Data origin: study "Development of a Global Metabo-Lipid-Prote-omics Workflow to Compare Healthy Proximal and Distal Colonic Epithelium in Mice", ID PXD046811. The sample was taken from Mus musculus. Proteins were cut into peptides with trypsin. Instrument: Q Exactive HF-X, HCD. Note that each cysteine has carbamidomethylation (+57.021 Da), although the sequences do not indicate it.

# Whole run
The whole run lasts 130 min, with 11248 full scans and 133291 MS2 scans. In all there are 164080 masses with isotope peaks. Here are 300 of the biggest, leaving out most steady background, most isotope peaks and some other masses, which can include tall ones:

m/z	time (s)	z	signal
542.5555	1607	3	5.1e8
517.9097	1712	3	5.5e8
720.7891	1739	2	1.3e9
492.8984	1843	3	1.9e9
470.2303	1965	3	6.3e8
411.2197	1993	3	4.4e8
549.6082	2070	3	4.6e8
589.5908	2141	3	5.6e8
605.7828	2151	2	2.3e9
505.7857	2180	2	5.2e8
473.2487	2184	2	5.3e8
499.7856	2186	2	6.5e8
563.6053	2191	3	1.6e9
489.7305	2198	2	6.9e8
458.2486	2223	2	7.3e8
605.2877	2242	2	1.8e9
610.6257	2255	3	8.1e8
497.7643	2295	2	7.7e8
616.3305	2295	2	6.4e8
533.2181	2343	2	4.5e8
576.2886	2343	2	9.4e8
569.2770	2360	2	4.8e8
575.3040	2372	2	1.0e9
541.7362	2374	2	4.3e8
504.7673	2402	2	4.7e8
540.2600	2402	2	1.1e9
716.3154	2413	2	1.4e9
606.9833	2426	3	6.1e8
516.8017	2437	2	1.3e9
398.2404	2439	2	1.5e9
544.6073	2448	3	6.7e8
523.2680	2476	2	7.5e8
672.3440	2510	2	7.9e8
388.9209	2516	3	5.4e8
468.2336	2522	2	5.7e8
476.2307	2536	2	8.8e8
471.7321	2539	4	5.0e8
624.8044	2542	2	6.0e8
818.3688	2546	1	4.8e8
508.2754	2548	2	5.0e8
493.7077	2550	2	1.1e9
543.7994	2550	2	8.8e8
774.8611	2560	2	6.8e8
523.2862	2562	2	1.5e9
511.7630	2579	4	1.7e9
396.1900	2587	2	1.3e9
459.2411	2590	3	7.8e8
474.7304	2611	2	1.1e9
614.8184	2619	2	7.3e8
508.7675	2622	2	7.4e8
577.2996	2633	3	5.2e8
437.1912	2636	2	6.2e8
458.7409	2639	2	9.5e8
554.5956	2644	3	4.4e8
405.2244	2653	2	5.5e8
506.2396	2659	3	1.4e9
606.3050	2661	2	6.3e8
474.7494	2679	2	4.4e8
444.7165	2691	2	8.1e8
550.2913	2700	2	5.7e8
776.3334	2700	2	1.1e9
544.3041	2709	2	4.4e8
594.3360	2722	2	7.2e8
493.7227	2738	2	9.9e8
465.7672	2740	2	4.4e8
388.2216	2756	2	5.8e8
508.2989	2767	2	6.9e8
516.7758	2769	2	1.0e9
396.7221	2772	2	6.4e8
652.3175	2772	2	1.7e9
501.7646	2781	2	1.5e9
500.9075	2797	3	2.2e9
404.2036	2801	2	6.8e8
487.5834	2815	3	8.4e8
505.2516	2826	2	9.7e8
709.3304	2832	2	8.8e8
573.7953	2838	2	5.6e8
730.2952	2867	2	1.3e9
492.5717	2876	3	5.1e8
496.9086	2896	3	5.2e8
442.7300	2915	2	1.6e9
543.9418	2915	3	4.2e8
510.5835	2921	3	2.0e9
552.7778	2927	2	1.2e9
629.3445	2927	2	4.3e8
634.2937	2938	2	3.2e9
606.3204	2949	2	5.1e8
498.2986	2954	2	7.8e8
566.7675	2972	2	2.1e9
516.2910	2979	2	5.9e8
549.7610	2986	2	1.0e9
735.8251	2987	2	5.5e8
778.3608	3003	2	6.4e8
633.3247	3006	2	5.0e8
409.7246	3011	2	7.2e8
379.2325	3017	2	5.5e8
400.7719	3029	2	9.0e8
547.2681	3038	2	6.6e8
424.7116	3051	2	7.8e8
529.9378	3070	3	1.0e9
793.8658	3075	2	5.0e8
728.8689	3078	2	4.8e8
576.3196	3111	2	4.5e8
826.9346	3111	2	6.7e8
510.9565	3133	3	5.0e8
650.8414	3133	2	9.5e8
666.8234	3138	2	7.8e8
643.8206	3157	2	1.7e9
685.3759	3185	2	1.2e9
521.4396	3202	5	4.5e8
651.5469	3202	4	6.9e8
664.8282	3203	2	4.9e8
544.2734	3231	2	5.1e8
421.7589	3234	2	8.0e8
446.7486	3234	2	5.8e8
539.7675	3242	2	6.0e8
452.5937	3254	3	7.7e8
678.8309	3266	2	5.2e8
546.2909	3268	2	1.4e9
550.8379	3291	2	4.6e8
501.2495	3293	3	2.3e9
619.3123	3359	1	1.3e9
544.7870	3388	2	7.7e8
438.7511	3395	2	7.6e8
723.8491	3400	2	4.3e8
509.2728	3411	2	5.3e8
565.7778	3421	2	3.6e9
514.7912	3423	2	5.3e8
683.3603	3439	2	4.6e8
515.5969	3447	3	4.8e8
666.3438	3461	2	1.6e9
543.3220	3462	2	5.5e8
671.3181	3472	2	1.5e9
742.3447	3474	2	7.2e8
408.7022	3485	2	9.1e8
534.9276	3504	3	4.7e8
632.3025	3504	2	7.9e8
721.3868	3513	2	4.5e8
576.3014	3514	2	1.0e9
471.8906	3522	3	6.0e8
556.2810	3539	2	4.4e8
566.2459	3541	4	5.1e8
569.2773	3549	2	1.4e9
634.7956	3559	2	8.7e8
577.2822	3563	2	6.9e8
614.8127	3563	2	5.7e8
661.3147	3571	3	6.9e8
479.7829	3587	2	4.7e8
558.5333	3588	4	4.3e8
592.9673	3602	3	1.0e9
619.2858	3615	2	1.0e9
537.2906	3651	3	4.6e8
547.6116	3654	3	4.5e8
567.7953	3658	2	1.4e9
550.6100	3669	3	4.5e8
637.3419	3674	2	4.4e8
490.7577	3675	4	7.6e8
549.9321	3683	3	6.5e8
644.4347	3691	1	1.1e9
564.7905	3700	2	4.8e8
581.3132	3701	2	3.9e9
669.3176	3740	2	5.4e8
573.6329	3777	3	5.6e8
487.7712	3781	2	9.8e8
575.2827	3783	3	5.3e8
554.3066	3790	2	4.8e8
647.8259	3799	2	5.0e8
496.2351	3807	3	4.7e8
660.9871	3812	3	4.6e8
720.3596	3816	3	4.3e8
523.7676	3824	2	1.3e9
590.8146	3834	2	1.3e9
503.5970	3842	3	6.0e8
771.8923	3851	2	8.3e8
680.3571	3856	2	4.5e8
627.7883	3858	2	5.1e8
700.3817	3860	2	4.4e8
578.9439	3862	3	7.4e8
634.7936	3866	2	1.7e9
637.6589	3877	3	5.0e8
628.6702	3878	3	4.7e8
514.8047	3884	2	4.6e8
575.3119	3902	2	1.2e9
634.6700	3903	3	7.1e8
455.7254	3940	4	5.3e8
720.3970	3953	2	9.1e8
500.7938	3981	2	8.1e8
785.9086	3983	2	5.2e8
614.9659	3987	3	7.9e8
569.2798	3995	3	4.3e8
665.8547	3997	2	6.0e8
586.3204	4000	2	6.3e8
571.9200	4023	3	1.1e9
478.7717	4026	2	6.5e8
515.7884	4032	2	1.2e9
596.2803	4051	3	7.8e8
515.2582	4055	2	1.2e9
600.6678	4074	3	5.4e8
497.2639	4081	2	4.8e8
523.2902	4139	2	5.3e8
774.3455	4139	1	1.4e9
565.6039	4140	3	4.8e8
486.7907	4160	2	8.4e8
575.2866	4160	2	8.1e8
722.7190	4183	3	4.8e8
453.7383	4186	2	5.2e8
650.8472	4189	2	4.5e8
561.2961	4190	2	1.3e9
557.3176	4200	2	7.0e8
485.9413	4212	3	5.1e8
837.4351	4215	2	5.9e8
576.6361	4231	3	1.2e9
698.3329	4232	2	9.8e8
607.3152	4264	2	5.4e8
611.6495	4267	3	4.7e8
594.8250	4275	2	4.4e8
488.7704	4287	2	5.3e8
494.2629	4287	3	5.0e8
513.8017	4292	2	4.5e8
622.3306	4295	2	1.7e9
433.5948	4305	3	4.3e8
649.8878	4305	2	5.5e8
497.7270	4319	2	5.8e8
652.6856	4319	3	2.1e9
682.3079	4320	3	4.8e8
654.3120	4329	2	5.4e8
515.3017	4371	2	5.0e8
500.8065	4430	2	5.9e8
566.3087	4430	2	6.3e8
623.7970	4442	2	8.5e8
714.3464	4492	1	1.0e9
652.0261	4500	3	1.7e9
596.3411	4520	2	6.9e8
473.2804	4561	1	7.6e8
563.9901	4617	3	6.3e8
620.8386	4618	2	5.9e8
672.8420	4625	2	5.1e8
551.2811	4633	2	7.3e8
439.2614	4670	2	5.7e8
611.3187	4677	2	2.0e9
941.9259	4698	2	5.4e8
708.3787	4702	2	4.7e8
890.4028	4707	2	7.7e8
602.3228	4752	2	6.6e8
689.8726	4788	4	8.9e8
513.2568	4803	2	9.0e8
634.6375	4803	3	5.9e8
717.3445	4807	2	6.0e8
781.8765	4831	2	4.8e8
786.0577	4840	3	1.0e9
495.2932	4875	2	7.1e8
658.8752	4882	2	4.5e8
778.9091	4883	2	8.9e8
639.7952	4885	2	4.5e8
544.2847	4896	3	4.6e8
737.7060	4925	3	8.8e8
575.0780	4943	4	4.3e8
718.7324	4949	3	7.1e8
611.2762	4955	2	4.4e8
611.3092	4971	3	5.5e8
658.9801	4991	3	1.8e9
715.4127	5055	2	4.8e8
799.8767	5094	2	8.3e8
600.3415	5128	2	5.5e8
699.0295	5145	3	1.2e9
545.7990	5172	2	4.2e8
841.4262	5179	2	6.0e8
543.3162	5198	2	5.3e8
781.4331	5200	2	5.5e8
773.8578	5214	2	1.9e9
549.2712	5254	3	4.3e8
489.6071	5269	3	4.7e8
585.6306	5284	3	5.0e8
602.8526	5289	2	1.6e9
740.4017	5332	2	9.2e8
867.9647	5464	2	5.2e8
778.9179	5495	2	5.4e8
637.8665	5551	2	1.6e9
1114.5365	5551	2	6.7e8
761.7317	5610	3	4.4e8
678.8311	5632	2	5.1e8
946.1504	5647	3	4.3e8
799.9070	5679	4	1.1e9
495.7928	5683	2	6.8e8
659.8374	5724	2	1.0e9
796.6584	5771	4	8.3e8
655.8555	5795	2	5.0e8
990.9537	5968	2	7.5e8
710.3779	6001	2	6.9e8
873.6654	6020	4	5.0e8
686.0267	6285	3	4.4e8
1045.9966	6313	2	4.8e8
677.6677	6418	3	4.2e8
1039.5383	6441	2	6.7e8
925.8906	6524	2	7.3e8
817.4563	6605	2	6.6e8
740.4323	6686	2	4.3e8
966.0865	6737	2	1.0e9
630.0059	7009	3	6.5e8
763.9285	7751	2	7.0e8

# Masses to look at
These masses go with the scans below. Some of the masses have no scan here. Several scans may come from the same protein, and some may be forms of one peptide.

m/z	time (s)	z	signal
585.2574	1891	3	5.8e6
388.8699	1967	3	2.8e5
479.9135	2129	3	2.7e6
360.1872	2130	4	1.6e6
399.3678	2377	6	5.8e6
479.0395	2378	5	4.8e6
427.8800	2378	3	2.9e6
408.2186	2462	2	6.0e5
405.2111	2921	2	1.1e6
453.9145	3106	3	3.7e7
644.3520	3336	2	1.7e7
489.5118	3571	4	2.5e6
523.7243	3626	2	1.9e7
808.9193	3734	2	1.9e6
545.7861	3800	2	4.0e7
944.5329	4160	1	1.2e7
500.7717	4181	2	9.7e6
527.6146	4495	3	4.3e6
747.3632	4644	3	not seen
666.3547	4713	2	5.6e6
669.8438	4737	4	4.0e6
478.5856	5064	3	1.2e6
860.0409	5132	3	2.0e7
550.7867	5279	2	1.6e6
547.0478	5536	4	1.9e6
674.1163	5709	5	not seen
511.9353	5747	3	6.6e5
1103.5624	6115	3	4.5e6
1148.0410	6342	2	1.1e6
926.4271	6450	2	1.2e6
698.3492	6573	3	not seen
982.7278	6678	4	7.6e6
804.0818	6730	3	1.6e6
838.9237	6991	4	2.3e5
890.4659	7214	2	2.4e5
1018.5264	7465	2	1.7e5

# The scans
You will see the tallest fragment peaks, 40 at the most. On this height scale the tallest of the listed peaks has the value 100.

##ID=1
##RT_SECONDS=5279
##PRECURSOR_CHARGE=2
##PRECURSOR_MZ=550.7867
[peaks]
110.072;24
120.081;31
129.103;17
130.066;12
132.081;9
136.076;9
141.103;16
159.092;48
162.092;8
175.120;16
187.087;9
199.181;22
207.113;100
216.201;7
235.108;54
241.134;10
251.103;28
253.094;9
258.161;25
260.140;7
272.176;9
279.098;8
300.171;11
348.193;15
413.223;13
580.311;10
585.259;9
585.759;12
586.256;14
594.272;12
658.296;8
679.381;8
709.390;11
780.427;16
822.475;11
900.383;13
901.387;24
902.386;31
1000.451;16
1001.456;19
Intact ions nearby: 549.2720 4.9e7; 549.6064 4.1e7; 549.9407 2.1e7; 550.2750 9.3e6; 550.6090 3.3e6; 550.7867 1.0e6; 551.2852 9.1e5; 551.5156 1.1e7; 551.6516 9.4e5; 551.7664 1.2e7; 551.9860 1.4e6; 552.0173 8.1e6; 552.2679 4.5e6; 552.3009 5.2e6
Matches:
* DYINLFSTK (prob. 90%)
From: LIM domain-binding protein 3 (Ldb3, Q9JKS4)
Fragment assignments: 120.081 (imm(F)); 129.103 (y_1-H2O+); 136.076 (imm(Y)); 251.103 (a_2+); 279.098 (b_2+); 709.390 (y_6+); 822.475 (y_7+)

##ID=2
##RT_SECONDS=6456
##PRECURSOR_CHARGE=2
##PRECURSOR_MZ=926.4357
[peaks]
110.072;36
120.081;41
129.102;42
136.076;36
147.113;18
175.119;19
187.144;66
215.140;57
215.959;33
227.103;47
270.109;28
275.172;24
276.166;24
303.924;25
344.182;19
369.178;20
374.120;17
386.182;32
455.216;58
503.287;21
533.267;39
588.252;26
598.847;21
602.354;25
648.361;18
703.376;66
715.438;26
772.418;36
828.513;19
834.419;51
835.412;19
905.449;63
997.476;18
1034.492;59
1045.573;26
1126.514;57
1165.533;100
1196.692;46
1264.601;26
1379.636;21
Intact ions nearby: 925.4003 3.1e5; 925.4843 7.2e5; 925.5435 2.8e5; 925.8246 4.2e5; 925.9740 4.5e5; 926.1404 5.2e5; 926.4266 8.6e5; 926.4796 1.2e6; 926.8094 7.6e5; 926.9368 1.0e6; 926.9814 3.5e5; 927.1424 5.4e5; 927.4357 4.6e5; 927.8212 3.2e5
Matches:
* TLEEDVMEAMGIQETR (prob. 90%)
From: Large ribosomal subunit protein uL24m (Mrpl24, Q9CQ06)
Fragment assignments: 175.119 (y_1+); 187.144 (a_2+); 215.140 (b_2+); 276.166 (y_2+); 344.182 (b_3+); 374.120 (internal-EED); 455.216 (b_4-H2O+); 533.267 (y_4+); 588.252 (b_5+); 703.376 (y_6+); 834.419 (y_7+); 905.449 (y_8+); 1034.492 (y_9+); 1165.533 (y_10+); 1264.601 (y_11+); 1379.636 (y_12+)

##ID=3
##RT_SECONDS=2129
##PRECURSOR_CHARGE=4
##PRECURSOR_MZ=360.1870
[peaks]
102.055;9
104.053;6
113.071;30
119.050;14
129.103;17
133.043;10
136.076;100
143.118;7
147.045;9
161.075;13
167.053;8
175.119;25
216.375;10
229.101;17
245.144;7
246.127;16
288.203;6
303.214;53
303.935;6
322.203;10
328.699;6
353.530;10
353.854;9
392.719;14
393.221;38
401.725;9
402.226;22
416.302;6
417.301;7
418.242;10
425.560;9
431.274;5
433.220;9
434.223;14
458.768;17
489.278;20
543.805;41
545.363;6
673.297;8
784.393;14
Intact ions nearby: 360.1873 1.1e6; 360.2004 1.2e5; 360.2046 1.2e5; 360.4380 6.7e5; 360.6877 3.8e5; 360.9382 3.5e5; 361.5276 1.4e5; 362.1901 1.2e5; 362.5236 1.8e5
Matches:
* YGMSRPGSIADKR (prob. 99%)
From: Large ribosomal subunit protein uL24m (Mrpl24, Q9CQ06)
Fragment assignments: 104.053 (imm(M)); 136.076 (imm(Y)); 175.119 (y_1+); 245.144 (y_4++); 303.214 (y_2+); 418.242 (y_3+); 425.560 (y_12+++); 489.278 (y_4+); 543.805 (y_10++)

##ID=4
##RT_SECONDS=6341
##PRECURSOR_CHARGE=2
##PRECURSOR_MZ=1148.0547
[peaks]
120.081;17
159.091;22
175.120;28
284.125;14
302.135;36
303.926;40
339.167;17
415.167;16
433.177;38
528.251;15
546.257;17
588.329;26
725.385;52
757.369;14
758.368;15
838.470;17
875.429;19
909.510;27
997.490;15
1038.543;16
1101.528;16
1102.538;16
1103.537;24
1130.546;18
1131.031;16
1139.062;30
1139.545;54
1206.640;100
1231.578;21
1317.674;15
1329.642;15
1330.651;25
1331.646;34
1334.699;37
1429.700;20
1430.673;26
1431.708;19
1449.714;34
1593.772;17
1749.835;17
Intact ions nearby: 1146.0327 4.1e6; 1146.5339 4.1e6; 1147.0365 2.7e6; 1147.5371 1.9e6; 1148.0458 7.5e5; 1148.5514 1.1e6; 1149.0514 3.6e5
Matches:
* ETAMINWDQPAEAIHNWIR (prob. 99%)
From: Cytosolic 10-formyltetrahydrofolate dehydrogenase (Aldh1l1, Q8R0Y6)
Fragment assignments: 159.091 (imm(W)); 175.120 (y_1+); 284.125 (b_3-H2O+); 302.135 (b_3+); 415.167 (b_4-H2O+); 433.177 (b_4+); 528.251 (b_5-H2O+); 546.257 (b_5+); 588.329 (y_4+); 725.385 (y_5+); 838.470 (y_6+); 875.429 (y_14++); 909.510 (y_7+); 997.490 (y_16++); 1038.543 (y_8+); 1139.062 (precursor-H2O++); 1139.545 (precursor-NH3++); 1206.640 (y_10+); 1317.674 (y_11-NH3+); 1334.699 (y_11+); 1431.708 (y_12-H2O+); 1449.714 (y_12+); 1749.835 (y_14+)

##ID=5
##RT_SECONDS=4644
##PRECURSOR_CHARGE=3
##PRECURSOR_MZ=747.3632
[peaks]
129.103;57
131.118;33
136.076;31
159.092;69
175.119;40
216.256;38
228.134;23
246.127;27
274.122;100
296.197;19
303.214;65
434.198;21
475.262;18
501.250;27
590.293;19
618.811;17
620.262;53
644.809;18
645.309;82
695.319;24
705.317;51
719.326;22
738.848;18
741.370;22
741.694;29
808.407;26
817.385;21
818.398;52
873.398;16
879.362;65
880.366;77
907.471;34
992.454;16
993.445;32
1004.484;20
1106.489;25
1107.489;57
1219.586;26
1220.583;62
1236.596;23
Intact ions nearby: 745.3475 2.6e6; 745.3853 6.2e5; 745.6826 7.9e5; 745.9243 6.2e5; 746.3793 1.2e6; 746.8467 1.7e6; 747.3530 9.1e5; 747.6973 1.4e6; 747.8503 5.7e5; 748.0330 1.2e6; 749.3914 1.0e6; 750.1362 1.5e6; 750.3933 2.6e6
Matches:
* KGFTTCIVTNNWLDDGDKR (prob. 99%)
From: Bifunctional epoxide hydrolase 2 (Ephx2, P34914)
Fragment assignments: 159.092 (imm(W)); 175.119 (y_1+); 303.214 (y_2+); 475.262 (y_4+); 590.293 (y_5+); 618.811 (b_11++); 695.319 (b_6+); 705.317 (y_6+); 741.370 (precursor-H2O+++); 741.694 (precursor-NH3+++); 808.407 (b_7+); 817.385 (b_14-NH3++); 818.398 (y_7+); 907.471 (b_8+); 1004.484 (y_8+); 1219.586 (b_11-NH3+); 1236.596 (b_11+)
Probable co-eluting peptide: LCLNICVGESGDR (2+), giving 274.122 (b_2+); 434.198 (y_4+); 501.250 (b_4+); 620.262 (y_6+); 879.362 (y_8+); 1106.489 (y_10+)

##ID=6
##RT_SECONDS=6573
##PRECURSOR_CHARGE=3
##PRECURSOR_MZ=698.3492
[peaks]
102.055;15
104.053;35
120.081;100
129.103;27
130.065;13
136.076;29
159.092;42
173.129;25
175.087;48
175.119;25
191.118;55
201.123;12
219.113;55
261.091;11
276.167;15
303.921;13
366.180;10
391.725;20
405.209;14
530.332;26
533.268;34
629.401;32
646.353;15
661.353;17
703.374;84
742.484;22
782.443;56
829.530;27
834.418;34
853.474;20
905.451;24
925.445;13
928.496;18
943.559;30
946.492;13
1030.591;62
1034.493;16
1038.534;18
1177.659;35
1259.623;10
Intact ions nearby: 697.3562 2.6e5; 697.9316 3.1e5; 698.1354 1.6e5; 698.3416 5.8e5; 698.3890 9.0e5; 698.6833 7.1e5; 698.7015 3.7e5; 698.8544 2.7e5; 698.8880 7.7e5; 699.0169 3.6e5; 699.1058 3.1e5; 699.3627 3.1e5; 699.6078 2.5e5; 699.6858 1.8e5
Against scan 2, the neutral mass is about 241.17 Da heavier. Recurring here: scan 2's y_1+, y_2+, y_4+, y_6+, y_7+, y_8+ and y_9+.
Matches:
* LKTLEEDVMEAMGIQETR (prob. 99%)
From: Large ribosomal subunit protein uL24m (Mrpl24, Q9CQ06)
Fragment assignments: 102.055 (imm(E)); 104.053 (imm(M)); 175.119 (y_1+); 276.167 (y_2+); 405.209 (y_3+); 533.268 (y_4+); 646.353 (y_5+); 703.374 (y_6+); 834.418 (y_7+); 905.451 (y_8+); 928.496 (b_8+); 1034.493 (y_9+); 1259.623 (b_11+)
Probable co-eluting peptide: AFFSNSLVELIR (2+), giving 219.113 (b_2+); 366.180 (b_3+); 530.332 (y_4+); 629.401 (y_5+); 742.484 (y_6+); 943.559 (y_8+); 1030.591 (y_9+); 1177.659 (y_10+)

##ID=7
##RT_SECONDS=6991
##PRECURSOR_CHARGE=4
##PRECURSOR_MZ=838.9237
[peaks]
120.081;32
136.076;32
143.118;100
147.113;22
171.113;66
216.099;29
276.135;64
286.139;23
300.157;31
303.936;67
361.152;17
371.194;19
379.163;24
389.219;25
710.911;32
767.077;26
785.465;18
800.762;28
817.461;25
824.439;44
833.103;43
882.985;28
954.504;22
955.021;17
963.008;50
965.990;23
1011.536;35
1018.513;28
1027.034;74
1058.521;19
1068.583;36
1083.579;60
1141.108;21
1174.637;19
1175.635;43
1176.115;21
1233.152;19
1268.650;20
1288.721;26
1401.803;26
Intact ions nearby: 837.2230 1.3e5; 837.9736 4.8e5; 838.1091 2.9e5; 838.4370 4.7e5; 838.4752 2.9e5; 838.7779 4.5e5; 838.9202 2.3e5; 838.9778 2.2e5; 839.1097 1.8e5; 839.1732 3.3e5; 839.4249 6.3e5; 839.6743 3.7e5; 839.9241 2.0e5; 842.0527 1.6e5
Matches:
* GIEACTNAADALLQCMNVALRPGHDMLLAVK (prob. 90%)
From: Exocyst complex component 1 (Exoc1, Q8R3S6)
Fragment assignments: 143.118 (a_2+); 147.113 (y_1+); 171.113 (b_2+); 216.099 (internal-TN); 300.157 (b_3+); 371.194 (b_4+); 710.911 (y_13++); 817.461 (y_15++); 882.985 (y_16++); 963.008 (y_17++); 1018.513 (y_28+++); 1027.034 (y_18++); 1083.579 (y_19++); 1175.635 (y_21++); 1233.152 (y_22++)

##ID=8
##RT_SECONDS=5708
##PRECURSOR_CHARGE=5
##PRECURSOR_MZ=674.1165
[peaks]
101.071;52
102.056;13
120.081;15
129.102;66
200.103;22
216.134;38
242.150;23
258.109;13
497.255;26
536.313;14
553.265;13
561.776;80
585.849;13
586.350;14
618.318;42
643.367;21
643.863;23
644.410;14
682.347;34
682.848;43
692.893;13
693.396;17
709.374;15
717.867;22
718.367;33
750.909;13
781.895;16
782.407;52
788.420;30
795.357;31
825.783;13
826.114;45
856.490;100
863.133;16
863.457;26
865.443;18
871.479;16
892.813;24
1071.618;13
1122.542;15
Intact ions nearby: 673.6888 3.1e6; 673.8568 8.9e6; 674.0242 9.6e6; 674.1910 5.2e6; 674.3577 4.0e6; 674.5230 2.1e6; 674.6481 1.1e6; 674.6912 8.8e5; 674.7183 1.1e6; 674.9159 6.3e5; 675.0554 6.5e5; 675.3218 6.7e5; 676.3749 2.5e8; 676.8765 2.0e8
Matches:
* KPFGNSLFHMEDGEPYCEKDYINLFSTK (prob. 60%)
From: LIM domain-binding protein 3 (Ldb3, Q9JKS4), if the peptide is right
Fragment assignments: 102.056 (imm(E)); 120.081 (imm(F)); 129.102 (y_1-H2O+); 709.374 (y_6+); 795.357 (b_14++)
Probable co-eluting peptide: KLHDEEIQELQAQIQEQHVQIDVDVSKPDLTAALR (6+), giving 644.410 (y_6+); 856.490 (y_8+); 865.443 (b_7+); 1071.618 (y_10+); 1122.542 (b_9+)

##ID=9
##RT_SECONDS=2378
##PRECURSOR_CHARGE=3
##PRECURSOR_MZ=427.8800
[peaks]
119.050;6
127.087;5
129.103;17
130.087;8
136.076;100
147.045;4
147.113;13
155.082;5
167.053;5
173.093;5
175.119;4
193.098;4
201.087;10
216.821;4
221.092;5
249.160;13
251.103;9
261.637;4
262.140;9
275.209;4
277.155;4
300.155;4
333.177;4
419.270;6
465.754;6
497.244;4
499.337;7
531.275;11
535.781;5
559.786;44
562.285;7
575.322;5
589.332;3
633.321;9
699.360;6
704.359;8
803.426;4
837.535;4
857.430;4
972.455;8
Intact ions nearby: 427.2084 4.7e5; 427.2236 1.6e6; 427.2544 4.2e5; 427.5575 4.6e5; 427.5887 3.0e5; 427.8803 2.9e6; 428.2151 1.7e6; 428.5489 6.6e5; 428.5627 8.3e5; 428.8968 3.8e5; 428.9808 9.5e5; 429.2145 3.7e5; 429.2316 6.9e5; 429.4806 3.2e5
Relative to scan 3, the neutral mass is about 156.10 Da lighter. Shifted by that mass, divided by the ion's charge: scan 3's y_2+ to 147.113 (y_1+ here), y_3+ to 262.140 (y_2+ here), y_4+ to 333.177 (y_3+ here), y_10++ to 465.754 (y_9++ here).
Matches:
* YGMSRPGSIADK (prob. 99%)
From: Large ribosomal subunit protein uL24m (Mrpl24, Q9CQ06)
Fragment assignments: 127.087 (internal-PG-CO); 129.103 (y_1-H2O+); 130.087 (y_1-NH3+); 136.076 (imm(Y)); 147.113 (y_1+); 155.082 (internal-PG); 193.098 (a_2+); 221.092 (b_2+); 262.140 (y_2+); 300.155 (internal-IAD); 333.177 (y_3+); 465.754 (y_9++); 531.275 (y_10++); 559.786 (y_11++)
Probable co-eluting peptide: YLAEVAAGDDKK (3+), giving 275.209 (y_2+); 277.155 (b_2+); 562.285 (y_5+); 633.321 (y_6+); 704.359 (y_7+); 803.426 (y_8+)

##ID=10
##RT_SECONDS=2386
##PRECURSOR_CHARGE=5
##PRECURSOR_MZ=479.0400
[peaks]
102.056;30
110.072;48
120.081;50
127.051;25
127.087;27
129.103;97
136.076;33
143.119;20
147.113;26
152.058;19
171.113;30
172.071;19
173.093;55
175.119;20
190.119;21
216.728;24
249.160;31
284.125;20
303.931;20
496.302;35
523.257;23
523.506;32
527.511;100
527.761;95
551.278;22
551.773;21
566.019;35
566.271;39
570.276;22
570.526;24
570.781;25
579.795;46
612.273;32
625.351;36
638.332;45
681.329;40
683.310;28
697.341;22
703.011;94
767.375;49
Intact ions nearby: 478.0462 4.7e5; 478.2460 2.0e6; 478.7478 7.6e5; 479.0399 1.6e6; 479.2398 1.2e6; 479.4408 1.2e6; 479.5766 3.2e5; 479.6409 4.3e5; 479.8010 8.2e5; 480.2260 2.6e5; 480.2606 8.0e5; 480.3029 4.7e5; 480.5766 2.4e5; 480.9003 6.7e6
Matches:
* IGNPLDRDTNHGPQNHEAHLR (prob. 90%)
From: Cytosolic 10-formyltetrahydrofolate dehydrogenase (Aldh1l1, Q8R0Y6)
Fragment assignments: 102.056 (imm(E)); 110.072 (imm(H)); 143.119 (a_2+); 171.113 (b_2+); 175.119 (y_1+); 496.302 (y_4+); 551.278 (y_9++); 570.781 (y_10-H2O++); 579.795 (y_10++); 625.351 (y_5+); 703.011 (y_18+++)

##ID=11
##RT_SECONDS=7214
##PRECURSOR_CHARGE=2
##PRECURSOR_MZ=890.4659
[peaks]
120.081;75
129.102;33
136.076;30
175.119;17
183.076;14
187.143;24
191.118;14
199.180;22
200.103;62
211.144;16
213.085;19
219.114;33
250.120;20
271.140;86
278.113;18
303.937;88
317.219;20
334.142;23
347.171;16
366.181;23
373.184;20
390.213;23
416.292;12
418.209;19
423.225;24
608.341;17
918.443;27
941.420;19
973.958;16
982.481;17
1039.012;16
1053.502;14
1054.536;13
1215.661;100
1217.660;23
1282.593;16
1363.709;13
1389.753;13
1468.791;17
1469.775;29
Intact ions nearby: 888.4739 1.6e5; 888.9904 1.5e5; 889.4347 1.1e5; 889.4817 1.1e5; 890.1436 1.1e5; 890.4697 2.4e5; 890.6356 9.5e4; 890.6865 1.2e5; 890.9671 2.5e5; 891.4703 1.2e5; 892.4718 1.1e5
Matches:
* AQAFFPNMVNMLVLGK (prob. 90%)
From: Protein-arginine deiminase type-4 (Padi4, Q9Z183)
Fragment assignments: 120.081 (imm(F)); 129.102 (y_1-H2O+); 183.076 (b_2-NH3+); 200.103 (b_2+); 271.140 (b_3+); 317.219 (y_3+); 347.171 (internal-QAF); 366.181 (internal-AFF); 390.213 (a_4+); 416.292 (y_4+); 418.209 (b_4+); 1215.661 (y_11+)

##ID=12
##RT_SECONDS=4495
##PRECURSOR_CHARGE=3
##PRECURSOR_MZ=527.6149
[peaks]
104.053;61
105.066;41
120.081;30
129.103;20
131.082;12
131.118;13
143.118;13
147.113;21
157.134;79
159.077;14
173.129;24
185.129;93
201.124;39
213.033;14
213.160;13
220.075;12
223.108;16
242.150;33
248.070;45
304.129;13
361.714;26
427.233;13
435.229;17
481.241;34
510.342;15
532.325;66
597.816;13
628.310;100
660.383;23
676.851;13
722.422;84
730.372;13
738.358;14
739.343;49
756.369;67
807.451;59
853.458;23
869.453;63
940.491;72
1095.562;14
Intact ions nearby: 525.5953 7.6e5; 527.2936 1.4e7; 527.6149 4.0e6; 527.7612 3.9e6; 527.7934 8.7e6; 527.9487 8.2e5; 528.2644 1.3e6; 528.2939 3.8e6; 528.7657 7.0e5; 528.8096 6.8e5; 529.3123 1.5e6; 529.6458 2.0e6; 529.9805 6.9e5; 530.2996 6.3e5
Matches:
* LQAESKSDPDLLHK (prob. 90%)
From: Spermatogenesis associated 31 subfamily F member 1E (Spata31f1e, A2AKP6)
Fragment assignments: 129.103 (y_1-H2O+); 147.113 (y_1+); 242.150 (b_2+); 361.714 (y_6++); 510.342 (y_4+); 722.422 (y_6+)
Probable co-eluting peptide: LAIQFGNYK (2+), giving 185.129 (b_2+); 481.241 (y_4+); 628.310 (y_5+); 756.369 (y_6+); 869.453 (y_7+); 940.491 (y_8+)

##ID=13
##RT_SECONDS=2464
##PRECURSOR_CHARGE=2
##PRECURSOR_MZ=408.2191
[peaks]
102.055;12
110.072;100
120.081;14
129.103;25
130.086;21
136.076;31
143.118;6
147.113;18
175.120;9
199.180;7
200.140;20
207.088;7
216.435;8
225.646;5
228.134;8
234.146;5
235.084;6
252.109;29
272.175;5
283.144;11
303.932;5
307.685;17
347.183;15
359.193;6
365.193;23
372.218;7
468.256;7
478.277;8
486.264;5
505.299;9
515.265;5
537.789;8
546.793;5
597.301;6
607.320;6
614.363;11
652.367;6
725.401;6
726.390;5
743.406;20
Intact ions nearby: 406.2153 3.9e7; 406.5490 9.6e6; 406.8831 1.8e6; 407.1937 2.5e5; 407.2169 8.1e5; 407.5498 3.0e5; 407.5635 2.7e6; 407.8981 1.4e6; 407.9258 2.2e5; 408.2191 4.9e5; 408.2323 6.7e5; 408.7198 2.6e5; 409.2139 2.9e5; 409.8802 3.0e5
Matches:
* YFATVSK (prob. 98%)
From: Unconventional myosin-Va (Myo5c, E9Q1F5)
Fragment assignments: 120.081 (imm(F)); 129.103 (y_1-H2O+); 130.086 (y_1-NH3+); 136.076 (imm(Y)); 147.113 (y_1+); 234.146 (y_2+); 283.144 (a_2+); 505.299 (y_5+); 652.367 (y_6+)
Probable co-eluting peptide: HNLIEVRPDK (3+), giving 252.109 (b_2+); 359.193 (y_3+); 365.193 (b_3+); 478.277 (b_4+); 607.320 (b_5+); 614.363 (y_5+); 743.406 (y_6+)

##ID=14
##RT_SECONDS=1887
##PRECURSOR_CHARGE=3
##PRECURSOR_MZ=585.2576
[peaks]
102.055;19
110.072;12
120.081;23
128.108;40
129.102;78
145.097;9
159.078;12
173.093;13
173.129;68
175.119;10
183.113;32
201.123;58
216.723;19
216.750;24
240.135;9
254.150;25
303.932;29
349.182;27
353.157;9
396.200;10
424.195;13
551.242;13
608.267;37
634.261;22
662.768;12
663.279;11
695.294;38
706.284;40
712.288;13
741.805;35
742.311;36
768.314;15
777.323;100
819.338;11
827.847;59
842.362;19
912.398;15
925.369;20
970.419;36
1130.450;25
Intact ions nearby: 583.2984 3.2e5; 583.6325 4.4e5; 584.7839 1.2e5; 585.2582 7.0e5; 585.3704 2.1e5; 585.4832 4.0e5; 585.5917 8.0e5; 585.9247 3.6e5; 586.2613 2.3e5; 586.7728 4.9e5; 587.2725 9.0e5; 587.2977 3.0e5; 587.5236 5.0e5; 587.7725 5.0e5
Matches:
* VTAASGHCGAFSGSDSSR (prob. 99%)
From: Constitutive coactivator of PPAR-gamma-like protein 1 (FAM120A, Q6A0A9)
Fragment assignments: 110.072 (imm(H)); 120.081 (imm(F)); 145.097 (internal-TA-CO); 159.078 (internal-AS); 173.093 (internal-TA); 173.129 (a_2+); 175.119 (y_1+); 183.113 (b_2-H2O+); 201.123 (b_2+); 254.150 (b_3-H2O+); 349.182 (y_3+); 353.157 (internal-ASGH); 551.242 (y_5+); 608.267 (y_6+); 634.261 (y_12++); 662.768 (y_13++); 695.294 (y_7+); 706.284 (y_14++); 741.805 (y_15++); 742.311 (y_15++ iso1); 768.314 (y_16-H2O++); 777.323 (y_16++); 819.338 (y_17-NH3++); 827.847 (y_17++); 842.362 (y_8+); 912.398 (b_10+); 970.419 (y_10+); 1130.450 (y_11+)

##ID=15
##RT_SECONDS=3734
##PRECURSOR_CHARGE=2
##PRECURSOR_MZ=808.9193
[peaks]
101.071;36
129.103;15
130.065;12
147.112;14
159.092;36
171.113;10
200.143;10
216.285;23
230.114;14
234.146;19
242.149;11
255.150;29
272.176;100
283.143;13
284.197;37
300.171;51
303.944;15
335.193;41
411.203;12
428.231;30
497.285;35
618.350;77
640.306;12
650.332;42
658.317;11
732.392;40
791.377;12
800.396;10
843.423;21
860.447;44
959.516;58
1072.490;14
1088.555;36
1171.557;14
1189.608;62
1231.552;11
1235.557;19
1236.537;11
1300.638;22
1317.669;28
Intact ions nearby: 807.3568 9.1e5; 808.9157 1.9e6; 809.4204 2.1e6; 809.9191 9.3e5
Matches:
* WLQTEVQNPSVTSK (prob. 99%)
From: Bifunctional epoxide hydrolase 2 (Ephx2, P34914)
Fragment assignments: 101.071 (imm(Q)); 129.103 (y_1-H2O+); 147.112 (y_1+); 159.092 (imm(W)); 230.114 (internal-QT); 234.146 (y_2+); 242.149 (internal-LQ); 272.176 (a_2+); 300.171 (b_2+); 335.193 (y_3+); 411.203 (b_3-NH3+); 428.231 (b_3+); 618.350 (y_6+); 640.306 (b_5-H2O+); 650.332 (y_12-H2O++); 658.317 (b_5+); 732.392 (y_7+); 800.396 (precursor-NH3++); 843.423 (y_8-NH3+); 860.447 (y_8+); 959.516 (y_9+); 1088.555 (y_10+); 1189.608 (y_11+); 1300.638 (y_12-NH3+); 1317.669 (y_12+)

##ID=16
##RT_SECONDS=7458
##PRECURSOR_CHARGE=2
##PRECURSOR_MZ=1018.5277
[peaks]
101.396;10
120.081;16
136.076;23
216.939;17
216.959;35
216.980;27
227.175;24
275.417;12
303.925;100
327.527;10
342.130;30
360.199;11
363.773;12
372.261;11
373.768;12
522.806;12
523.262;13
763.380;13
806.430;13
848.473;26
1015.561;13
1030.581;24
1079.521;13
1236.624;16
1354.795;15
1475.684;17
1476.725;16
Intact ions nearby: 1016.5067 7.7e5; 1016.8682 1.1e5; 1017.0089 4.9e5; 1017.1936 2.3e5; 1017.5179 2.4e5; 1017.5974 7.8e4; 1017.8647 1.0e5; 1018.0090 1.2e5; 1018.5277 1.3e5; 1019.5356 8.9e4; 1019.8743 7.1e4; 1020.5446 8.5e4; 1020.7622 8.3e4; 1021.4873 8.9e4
Matches: unassigned

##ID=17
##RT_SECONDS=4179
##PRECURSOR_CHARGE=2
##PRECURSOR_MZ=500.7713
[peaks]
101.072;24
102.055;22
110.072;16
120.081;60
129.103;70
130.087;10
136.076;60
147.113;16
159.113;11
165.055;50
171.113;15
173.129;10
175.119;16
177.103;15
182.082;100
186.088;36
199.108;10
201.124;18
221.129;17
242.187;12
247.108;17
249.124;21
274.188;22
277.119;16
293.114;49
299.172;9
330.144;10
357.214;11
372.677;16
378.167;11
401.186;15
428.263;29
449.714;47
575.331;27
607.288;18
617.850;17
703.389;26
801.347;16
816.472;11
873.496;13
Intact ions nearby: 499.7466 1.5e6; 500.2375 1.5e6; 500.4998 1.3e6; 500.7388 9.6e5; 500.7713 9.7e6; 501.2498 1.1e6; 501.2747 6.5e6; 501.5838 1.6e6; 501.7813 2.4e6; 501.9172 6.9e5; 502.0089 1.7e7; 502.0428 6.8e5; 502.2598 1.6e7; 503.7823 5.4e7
Matches:
* IKTVTFEY (prob. 90%)
From: Cytosolic 10-formyltetrahydrofolate dehydrogenase (Aldh1l1, Q8R0Y6)
Fragment assignments: 102.055 (imm(E)); 120.081 (imm(F)); 136.076 (imm(Y)); 182.082 (y_1+); 242.187 (b_2+); 293.114 (y_2-H2O+); 378.167 (internal-TFE)

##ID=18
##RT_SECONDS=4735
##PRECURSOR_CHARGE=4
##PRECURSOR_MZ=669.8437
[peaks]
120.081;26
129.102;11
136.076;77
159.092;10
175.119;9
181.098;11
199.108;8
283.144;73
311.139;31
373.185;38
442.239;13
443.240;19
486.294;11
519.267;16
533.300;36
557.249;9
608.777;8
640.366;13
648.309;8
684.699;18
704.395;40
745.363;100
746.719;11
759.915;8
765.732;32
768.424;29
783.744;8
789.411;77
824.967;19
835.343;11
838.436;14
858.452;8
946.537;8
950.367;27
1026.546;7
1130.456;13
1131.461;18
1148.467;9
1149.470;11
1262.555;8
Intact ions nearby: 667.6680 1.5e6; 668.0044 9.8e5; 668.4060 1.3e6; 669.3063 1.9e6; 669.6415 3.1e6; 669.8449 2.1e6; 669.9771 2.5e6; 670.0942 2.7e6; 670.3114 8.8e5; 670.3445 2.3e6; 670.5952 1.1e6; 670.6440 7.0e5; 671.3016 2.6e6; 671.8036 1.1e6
Matches:
* YFAGWCDKIQGATIPINQARPNR (prob. 99%)
From: Cytosolic 10-formyltetrahydrofolate dehydrogenase (Aldh1l1, Q8R0Y6)
Fragment assignments: 120.081 (imm(F)); 136.076 (imm(Y)); 159.092 (imm(W)); 175.119 (y_1+); 283.144 (a_2+); 311.139 (b_2+); 533.300 (y_9++); 640.366 (y_11++); 684.699 (y_18+++); 704.395 (y_13++); 746.719 (y_19+++); 759.915 (y_14-NH3++); 765.732 (y_20+++); 768.424 (y_14++); 789.411 (y_21+++); 824.967 (y_15++); 838.436 (y_22+++); 946.537 (y_17++); 1026.546 (y_18++)

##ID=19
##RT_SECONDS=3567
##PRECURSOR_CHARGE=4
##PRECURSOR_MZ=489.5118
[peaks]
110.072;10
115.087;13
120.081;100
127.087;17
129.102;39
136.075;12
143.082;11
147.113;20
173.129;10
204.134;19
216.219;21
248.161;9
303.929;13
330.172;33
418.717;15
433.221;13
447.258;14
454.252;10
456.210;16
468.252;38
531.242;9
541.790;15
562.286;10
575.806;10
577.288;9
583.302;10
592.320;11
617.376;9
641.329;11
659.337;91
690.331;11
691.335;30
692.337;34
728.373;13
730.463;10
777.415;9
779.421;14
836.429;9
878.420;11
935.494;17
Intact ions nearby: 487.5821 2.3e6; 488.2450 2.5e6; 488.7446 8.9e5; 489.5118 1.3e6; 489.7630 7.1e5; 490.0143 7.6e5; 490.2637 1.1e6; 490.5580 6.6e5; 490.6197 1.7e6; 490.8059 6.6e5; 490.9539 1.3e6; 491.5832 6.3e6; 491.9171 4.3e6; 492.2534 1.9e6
Matches:
* KEGHEVVGVFTIPDKDGK (prob. 99%)
From: Cytosolic 10-formyltetrahydrofolate dehydrogenase (Aldh1l1, Q8R0Y6)
Fragment assignments: 110.072 (imm(H)); 120.081 (imm(F)); 129.102 (y_1-H2O+); 147.113 (y_1+); 204.134 (y_2+); 330.172 (y_6++); 418.717 (b_8++); 447.258 (y_4+); 456.210 (internal-PDKD); 468.252 (b_9++); 541.790 (b_10++); 562.286 (y_5+); 583.302 (b_11-H2O++); 641.329 (y_6-H2O+); 659.337 (y_6+); 836.429 (b_8+); 935.494 (b_9+)

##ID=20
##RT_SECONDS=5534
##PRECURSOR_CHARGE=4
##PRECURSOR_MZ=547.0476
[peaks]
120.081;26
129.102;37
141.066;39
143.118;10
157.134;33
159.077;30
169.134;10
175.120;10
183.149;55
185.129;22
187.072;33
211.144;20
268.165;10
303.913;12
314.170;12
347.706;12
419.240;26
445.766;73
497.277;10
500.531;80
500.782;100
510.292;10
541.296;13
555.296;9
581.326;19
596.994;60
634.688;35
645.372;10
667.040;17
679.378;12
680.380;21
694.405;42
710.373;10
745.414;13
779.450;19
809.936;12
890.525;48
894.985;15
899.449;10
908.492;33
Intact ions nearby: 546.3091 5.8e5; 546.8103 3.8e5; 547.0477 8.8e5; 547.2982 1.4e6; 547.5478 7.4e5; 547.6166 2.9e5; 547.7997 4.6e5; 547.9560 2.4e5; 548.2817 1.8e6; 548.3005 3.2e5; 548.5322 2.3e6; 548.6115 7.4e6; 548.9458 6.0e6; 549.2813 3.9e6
Matches:
* ADPLGLEAEKDGVPVFKFPR (prob. 99%)
From: Cytosolic 10-formyltetrahydrofolate dehydrogenase (Aldh1l1, Q8R0Y6)
Fragment assignments: 120.081 (imm(F)); 159.077 (a_2+); 175.120 (y_1+); 183.149 (internal-PL-CO); 187.072 (b_2+); 211.144 (internal-PL); 268.165 (internal-PLG); 314.170 (internal-LEA); 347.706 (y_5++); 419.240 (y_3+); 445.766 (y_7++); 497.277 (y_13+++); 500.531 (y_18++++); 500.782 (y_18++++ iso1); 510.292 (internal-PLGLE); 581.326 (y_10++); 596.994 (y_16+++); 634.688 (y_17+++); 645.372 (y_11++); 667.040 (y_18+++); 694.405 (y_5+); 745.414 (y_13++); 809.936 (y_14++); 890.525 (y_7+); 894.985 (y_16++)

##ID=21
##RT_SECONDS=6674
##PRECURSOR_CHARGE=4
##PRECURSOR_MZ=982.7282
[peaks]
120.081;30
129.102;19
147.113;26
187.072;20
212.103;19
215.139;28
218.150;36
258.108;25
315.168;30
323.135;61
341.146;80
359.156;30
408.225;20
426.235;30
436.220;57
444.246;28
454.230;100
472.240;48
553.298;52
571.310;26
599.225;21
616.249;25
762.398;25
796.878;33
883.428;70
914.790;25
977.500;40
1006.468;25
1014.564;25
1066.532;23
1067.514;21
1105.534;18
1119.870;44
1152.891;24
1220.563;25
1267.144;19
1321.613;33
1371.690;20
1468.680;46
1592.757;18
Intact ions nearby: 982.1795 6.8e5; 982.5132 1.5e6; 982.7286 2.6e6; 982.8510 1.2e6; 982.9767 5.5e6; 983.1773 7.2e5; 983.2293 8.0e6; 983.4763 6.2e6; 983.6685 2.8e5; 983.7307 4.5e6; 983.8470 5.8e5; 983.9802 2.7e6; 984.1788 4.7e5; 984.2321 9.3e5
Matches:
* EGATLVCGGNQVPRPGFFFQPTVFTDVEDHMYIAK (prob. 90%)
From: Cytosolic 10-formyltetrahydrofolate dehydrogenase (Aldh1l1, Q8R0Y6)
Fragment assignments: 120.081 (imm(F)); 129.102 (y_1-H2O+); 147.113 (y_1+); 187.072 (b_2+); 215.139 (internal-TL); 218.150 (y_2+); 258.108 (b_3+); 341.146 (b_4-H2O+); 359.156 (b_4+); 426.235 (internal-QPTV); 444.246 (a_5+); 454.230 (b_5-H2O+); 472.240 (b_5+); 553.298 (b_6-H2O+); 571.310 (b_6+); 762.398 (y_6+); 883.428 (y_15++); 914.790 (y_23+++); 1006.468 (y_8+); 1066.532 (y_28+++); 1105.534 (y_9+); 1119.870 (y_29+++); 1152.891 (y_30+++); 1220.563 (y_10+); 1321.613 (y_11+); 1468.680 (y_12+)

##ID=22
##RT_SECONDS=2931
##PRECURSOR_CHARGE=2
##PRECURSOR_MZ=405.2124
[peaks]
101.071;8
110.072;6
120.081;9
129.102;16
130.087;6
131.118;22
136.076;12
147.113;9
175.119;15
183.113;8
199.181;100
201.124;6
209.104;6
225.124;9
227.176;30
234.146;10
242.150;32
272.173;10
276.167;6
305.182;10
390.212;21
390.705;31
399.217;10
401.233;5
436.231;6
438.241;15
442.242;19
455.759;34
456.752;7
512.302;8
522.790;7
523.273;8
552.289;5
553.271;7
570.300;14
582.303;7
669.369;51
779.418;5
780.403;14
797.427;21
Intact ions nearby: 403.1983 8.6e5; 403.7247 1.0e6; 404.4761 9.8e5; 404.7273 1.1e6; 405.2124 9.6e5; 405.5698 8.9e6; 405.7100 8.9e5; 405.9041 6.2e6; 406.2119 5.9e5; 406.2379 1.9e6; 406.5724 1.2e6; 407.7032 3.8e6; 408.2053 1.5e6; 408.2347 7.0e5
Matches:
* KSTMGASK (prob. 90%)
From: Protein-arginine deiminase type-4 (Padi4, Q9Z183)
Fragment assignments: 129.102 (y_1-H2O+); 130.087 (y_1-NH3+); 147.113 (y_1+); 234.146 (y_2+); 305.182 (y_3+)

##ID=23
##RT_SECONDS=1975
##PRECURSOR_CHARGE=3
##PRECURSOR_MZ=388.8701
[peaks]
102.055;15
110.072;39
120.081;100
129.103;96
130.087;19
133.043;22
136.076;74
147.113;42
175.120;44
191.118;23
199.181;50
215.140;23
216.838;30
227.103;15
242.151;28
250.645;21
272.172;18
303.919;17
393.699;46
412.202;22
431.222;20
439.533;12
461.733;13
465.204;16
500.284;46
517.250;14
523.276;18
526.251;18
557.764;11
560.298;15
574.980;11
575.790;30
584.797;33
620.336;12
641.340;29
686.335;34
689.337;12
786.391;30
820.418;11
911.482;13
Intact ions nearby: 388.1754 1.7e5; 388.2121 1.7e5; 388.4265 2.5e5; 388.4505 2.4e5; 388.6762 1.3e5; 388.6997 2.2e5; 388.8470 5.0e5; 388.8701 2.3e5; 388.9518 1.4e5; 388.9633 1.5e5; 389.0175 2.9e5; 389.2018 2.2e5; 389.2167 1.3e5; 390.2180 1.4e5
Matches:
* LEVHYHNPR (prob. 99%)
From: Dopamine beta-hydroxylase (Dbh, Q64237)
Fragment assignments: 102.055 (imm(E)); 110.072 (imm(H)); 136.076 (imm(Y)); 175.120 (y_1+); 215.140 (a_2+); 272.172 (y_2+); 412.202 (y_6++); 461.733 (y_7++); 517.250 (y_8-H2O++); 523.276 (y_4+); 526.251 (y_8++); 686.335 (y_5+)

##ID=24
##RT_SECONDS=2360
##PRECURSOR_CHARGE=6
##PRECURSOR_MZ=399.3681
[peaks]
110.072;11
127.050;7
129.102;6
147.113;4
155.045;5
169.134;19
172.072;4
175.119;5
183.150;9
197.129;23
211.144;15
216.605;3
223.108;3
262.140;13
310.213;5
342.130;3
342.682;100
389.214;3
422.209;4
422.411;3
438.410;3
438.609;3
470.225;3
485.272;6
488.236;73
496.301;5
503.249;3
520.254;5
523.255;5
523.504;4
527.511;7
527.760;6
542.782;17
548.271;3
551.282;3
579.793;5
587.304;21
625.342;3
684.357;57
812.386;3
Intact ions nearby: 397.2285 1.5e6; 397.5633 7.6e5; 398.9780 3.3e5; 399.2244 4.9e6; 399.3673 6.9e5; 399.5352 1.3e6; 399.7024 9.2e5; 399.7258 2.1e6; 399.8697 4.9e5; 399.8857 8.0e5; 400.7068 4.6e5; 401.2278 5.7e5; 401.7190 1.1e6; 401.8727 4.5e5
Same neutral mass as scan 10, in a different charge state and at about the same time. Shared peaks include scan 10's y_1+, y_4+, y_5+, y_9++ and y_10++.
Matches:
* IGNPLDRDTNHGPQNHEAHLR (prob. 90%)
From: Cytosolic 10-formyltetrahydrofolate dehydrogenase (Aldh1l1, Q8R0Y6)
Fragment assignments: 110.072 (imm(H)); 175.119 (y_1+); 496.301 (y_4+); 551.282 (y_9++); 579.793 (y_10++); 625.342 (y_5+)
Probable co-eluting peptide: IPVPEDK (2+), giving 147.113 (y_1+); 211.144 (b_2+); 262.140 (y_2+); 310.213 (b_3+); 488.236 (y_4+); 587.304 (y_5+); 684.357 (y_6+)

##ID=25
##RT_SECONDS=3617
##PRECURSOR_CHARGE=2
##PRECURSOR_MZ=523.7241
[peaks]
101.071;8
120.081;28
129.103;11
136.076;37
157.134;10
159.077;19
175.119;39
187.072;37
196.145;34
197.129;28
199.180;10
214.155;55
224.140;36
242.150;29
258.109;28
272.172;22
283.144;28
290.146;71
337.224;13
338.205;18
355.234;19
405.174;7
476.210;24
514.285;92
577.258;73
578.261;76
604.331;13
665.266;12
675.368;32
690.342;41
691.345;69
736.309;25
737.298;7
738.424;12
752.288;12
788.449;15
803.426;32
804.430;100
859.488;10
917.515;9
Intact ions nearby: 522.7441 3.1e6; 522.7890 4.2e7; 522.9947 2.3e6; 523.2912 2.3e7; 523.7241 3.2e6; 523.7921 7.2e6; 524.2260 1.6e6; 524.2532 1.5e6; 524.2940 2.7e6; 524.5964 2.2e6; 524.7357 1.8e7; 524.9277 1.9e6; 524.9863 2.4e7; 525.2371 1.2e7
Matches:
* YFAGWCDK (prob. 90%)
From: Cytosolic 10-formyltetrahydrofolate dehydrogenase (Aldh1l1, Q8R0Y6) (or a close relative)
Fragment assignments: 120.081 (imm(F)); 129.103 (y_1-H2O+); 136.076 (imm(Y)); 283.144 (a_2+); 665.266 (y_5+); 736.309 (y_6+)
Probable co-eluting peptide: DAALATALGDK (2+), giving 187.072 (b_2+); 258.109 (b_3+); 604.331 (y_6+); 675.368 (y_7+); 788.449 (y_8+); 859.488 (y_9+)

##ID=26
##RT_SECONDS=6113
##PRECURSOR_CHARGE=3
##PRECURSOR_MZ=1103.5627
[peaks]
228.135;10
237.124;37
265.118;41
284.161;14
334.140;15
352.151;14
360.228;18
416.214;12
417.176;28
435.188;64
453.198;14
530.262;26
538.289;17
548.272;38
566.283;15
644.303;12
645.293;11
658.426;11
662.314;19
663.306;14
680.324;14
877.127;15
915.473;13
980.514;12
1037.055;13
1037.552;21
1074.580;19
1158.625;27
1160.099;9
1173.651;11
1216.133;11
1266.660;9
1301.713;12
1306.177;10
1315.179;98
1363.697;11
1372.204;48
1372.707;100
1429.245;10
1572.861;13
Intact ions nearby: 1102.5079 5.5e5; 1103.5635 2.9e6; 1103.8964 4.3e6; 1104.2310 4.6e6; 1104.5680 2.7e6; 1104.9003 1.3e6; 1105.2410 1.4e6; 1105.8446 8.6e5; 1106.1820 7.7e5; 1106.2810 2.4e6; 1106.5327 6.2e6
Matches:
* TYSTINPTDGSVICQVSLAQVSDVDKAVAAAK (prob. 99%)
From: Cytosolic 10-formyltetrahydrofolate dehydrogenase (Aldh1l1, Q8R0Y6)
Fragment assignments: 228.135 (internal-IN); 237.124 (a_2+); 265.118 (b_2+); 334.140 (b_3-H2O+); 352.151 (b_3+); 360.228 (y_4+); 416.214 (internal-STIN); 435.188 (b_4-H2O+); 453.198 (b_4+); 538.289 (a_5+); 548.272 (b_5-H2O+); 566.283 (b_5+); 658.426 (y_7+); 662.314 (b_6-H2O+); 663.306 (b_6-NH3+); 680.324 (b_6+); 980.514 (y_19++); 1037.055 (y_20++); 1037.552 (y_20++ iso1); 1074.580 (y_11+); 1158.625 (y_23++); 1173.651 (y_12+); 1216.133 (y_24++); 1266.660 (y_25++); 1301.713 (y_13+); 1306.177 (y_26-H2O++); 1315.179 (y_26++); 1363.697 (y_27-NH3++); 1372.204 (y_27++); 1372.707 (y_27++ iso1); 1572.861 (y_16+)

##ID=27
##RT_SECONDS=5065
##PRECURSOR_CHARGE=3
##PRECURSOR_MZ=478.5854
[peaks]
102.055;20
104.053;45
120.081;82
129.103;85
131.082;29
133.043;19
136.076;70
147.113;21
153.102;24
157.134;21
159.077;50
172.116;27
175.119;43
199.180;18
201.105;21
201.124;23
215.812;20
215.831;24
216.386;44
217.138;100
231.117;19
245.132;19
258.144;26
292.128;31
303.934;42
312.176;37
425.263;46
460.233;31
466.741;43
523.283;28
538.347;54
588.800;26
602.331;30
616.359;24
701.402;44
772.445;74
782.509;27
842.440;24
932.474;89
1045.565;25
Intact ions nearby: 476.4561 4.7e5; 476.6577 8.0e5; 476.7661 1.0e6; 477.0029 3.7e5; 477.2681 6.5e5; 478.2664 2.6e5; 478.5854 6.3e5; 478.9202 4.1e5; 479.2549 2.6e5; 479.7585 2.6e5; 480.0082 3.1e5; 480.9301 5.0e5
Matches:
* TGVMICAYLLHR (prob. 99%)
From: Phosphatidylinositol 3,4,5-trisphosphate 3-phosphatase and dual-specificity protein phosphatase PTEN (Pten, O08586)
Fragment assignments: 104.053 (imm(M)); 131.082 (a_2+); 133.043 (imm(C(cam))); 136.076 (imm(Y)); 159.077 (b_2+); 175.119 (y_1+); 217.138 (internal-MI-CO); 231.117 (internal-VM); 245.132 (internal-MI); 258.144 (b_3+); 312.176 (y_2+); 425.263 (y_3+); 466.741 (y_7++); 523.283 (y_8++); 538.347 (y_4+); 588.800 (y_9++); 701.402 (y_5+); 772.445 (y_6+); 932.474 (y_7+); 1045.565 (y_8+)

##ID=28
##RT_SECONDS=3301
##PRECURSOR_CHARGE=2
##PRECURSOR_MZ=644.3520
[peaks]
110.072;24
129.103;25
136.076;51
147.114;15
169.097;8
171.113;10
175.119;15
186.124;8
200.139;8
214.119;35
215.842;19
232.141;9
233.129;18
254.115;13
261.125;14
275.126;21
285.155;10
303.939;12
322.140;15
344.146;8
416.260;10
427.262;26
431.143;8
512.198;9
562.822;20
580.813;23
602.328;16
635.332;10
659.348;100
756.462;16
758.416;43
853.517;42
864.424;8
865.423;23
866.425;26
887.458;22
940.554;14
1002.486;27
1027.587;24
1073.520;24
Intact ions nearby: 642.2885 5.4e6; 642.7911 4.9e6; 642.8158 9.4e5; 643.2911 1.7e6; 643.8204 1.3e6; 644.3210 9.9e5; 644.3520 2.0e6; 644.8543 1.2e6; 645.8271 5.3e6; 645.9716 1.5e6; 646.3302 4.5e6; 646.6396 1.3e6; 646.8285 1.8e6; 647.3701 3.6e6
Matches: unidentified
Several fragments fit a peptide of similar m/z: VNADEVGGEALGR (2+), giving 175.119 (y_1+); 214.119 (b_2+); 232.141 (y_2+); 285.155 (b_3+); 416.260 (y_4+); 602.328 (y_6+); 659.348 (y_7+); 758.416 (y_8+); 887.458 (y_9+); 1002.486 (y_10+); 1073.520 (y_11+)

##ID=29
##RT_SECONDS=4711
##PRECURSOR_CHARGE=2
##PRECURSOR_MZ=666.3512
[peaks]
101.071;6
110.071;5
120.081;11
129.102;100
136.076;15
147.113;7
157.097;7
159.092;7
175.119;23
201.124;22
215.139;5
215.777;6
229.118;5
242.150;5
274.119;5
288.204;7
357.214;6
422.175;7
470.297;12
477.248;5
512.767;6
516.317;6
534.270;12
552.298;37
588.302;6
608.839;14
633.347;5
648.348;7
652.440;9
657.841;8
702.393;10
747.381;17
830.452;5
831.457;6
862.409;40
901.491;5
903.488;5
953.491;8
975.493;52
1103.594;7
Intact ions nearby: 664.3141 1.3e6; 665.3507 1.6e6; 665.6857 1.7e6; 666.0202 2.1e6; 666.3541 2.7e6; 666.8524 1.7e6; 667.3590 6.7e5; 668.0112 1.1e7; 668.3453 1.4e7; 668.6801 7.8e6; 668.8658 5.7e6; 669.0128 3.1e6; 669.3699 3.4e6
Matches:
* DLKLDNVMLDR (prob. 99%)
From: Protein kinase C delta type (Prkcd, P28867)
Fragment assignments: 175.119 (y_1+); 201.124 (a_2+); 229.118 (b_2+); 357.214 (b_3+); 470.297 (b_4+); 534.270 (y_4+); 552.298 (y_9++); 608.839 (y_10++); 657.841 (precursor-NH3++); 747.381 (y_6+); 862.409 (y_7+); 975.493 (y_8+); 1103.594 (y_9+)
Probable co-eluting peptide: LQVRPADGDAAAQWVEIR (3+), giving 242.150 (b_2+); 288.204 (y_2+); 516.317 (y_4+); 702.393 (y_5+); 830.452 (y_6+); 901.491 (y_7+)

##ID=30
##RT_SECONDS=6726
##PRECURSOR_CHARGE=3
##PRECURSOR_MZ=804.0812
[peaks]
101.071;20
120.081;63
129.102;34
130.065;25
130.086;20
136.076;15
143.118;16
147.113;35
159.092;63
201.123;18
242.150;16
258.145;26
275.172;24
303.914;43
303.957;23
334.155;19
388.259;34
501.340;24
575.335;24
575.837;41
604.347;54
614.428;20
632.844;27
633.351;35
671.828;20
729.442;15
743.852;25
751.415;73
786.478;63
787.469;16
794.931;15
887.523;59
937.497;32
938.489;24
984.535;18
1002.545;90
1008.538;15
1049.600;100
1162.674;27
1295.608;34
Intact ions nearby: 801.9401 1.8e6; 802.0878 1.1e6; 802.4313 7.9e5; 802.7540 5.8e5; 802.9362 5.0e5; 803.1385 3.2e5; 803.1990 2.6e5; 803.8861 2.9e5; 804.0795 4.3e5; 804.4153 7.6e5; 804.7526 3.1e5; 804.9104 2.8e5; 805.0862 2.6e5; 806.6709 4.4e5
Matches:
* KGGFTIFWADDGLDTGDLLLQK (prob. 99%)
From: Cytosolic 10-formyltetrahydrofolate dehydrogenase (Aldh1l1, Q8R0Y6)
Fragment assignments: 101.071 (imm(Q)); 120.081 (imm(F)); 129.102 (y_1-H2O+); 130.086 (y_1-NH3+); 147.113 (y_1+); 159.092 (imm(W)); 242.150 (internal-LQ); 258.145 (y_2-NH3+); 275.172 (y_2+); 334.155 (internal-FW); 388.259 (y_3+); 501.340 (y_4+); 604.347 (b_6+); 614.428 (y_5+); 729.442 (y_6+); 751.415 (b_7+); 786.478 (y_7+); 887.523 (y_8+); 937.497 (b_8+); 984.535 (y_9-H2O+); 1002.545 (y_9+); 1008.538 (b_9+); 1295.608 (b_12+)

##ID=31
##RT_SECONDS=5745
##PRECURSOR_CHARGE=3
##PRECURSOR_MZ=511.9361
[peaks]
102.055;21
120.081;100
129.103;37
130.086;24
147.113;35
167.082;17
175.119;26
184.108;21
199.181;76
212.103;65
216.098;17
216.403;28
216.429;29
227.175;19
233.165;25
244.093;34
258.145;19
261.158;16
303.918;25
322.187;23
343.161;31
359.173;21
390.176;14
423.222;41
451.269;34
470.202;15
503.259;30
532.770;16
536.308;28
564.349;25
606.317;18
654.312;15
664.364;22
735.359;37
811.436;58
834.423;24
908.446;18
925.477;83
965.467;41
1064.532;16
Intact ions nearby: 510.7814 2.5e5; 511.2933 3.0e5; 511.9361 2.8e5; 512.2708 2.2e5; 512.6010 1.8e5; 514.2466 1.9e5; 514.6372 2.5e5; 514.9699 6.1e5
Matches:
* LLNEVMVEHFFR (prob. 99%)
From: E3 ubiquitin-protein ligase RMND5A (Rmnd5a, Q80YQ8)
Fragment assignments: 102.055 (imm(E)); 120.081 (imm(F)); 175.119 (y_1+); 199.181 (a_2+); 227.175 (b_2+); 322.187 (y_2+); 343.161 (internal-NEV); 359.173 (y_5-H2O++); 532.770 (y_8++); 606.317 (y_4+); 654.312 (y_10++); 735.359 (y_5+); 834.423 (y_6+); 965.467 (y_7+); 1064.532 (y_8+)

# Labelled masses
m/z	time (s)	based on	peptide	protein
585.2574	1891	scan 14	VTAASGHCGAFSGSDSSR	FAM120A
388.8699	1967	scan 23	LEVHYHNPR	Dbh
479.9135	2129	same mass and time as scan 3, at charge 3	YGMSRPGSIADKR	Mrpl24
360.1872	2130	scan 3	YGMSRPGSIADKR	Mrpl24
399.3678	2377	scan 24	IGNPLDRDTNHGPQNHEAHLR	Aldh1l1
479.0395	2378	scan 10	IGNPLDRDTNHGPQNHEAHLR	Aldh1l1
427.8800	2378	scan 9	YGMSRPGSIADK	Mrpl24
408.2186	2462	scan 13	YFATVSK	Myo5c
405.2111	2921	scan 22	KSTMGASK	Padi4
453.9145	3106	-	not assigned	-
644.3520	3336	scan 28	not assigned	-
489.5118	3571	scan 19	KEGHEVVGVFTIPDKDGK	Aldh1l1
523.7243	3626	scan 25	YFAGWCDK	Aldh1l1 (or a close relative)
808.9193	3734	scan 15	WLQTEVQNPSVTSK	Ephx2
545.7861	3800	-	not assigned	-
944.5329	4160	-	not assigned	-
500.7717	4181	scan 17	IKTVTFEY	Aldh1l1
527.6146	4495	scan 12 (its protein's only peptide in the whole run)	LQAESKSDPDLLHK	Spata31f1e (rests on one peptide)
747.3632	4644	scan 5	KGFTTCIVTNNWLDDGDKR	Ephx2
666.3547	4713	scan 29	DLKLDNVMLDR	Prkcd
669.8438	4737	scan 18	YFAGWCDKIQGATIPINQARPNR	Aldh1l1
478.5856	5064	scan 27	TGVMICAYLLHR	Pten
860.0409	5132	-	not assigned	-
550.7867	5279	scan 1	DYINLFSTK	Ldb3
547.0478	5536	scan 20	ADPLGLEAEKDGVPVFKFPR	Aldh1l1
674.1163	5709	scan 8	KPFGNSLFHMEDGEPYCEKDYINLFSTK (uncertain)	Ldb3, if the peptide is right
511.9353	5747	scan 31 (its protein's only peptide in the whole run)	LLNEVMVEHFFR	Rmnd5a (rests on one peptide)
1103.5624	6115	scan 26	TYSTINPTDGSVICQVSLAQVSDVDKAVAAAK	Aldh1l1
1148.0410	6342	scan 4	ETAMINWDQPAEAIHNWIR	Aldh1l1
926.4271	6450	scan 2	TLEEDVMEAMGIQETR	Mrpl24
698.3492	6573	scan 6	LKTLEEDVMEAMGIQETR	Mrpl24
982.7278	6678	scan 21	EGATLVCGGNQVPRPGFFFQPTVFTDVEDHMYIAK	Aldh1l1
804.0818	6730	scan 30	KGGFTIFWADDGLDTGDLLLQK	Aldh1l1
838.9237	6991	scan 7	GIEACTNAADALLQCMNVALRPGHDMLLAVK	Exoc1
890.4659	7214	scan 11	AQAFFPNMVNMLVLGK	Padi4
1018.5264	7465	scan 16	not assigned	-

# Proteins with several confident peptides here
- Scans 2, 3, 6 and 9: 4 peptides of Large ribosomal subunit protein uL24m (Mrpl24, Q9CQ06). These scans cover residues 21-33 and 191-208 of its 216 residues.
- Scans 4, 10, 17, 18, 19, 20, 21, 24, 25, 26 and 30: 10 peptides of Cytosolic 10-formyltetrahydrofolate dehydrogenase (Aldh1l1, Q8R0Y6). These scans cover residues 21-58, 129-150, 207-225, 438-469, 532-554, 736-756, 768-802 and 895-902 of its 902 residues. 1 of the peptides could also come from a close relative.
- Scans 5 and 15: 2 peptides of Bifunctional epoxide hydrolase 2 (Ephx2, P34914). These scans cover residues 115-133 and 540-553 of its 554 residues.
- Scans 11 and 22: 2 peptides of Protein-arginine deiminase type-4 (Padi4, Q9Z183). These scans cover residues 60-67 and 582-597 of its 666 residues.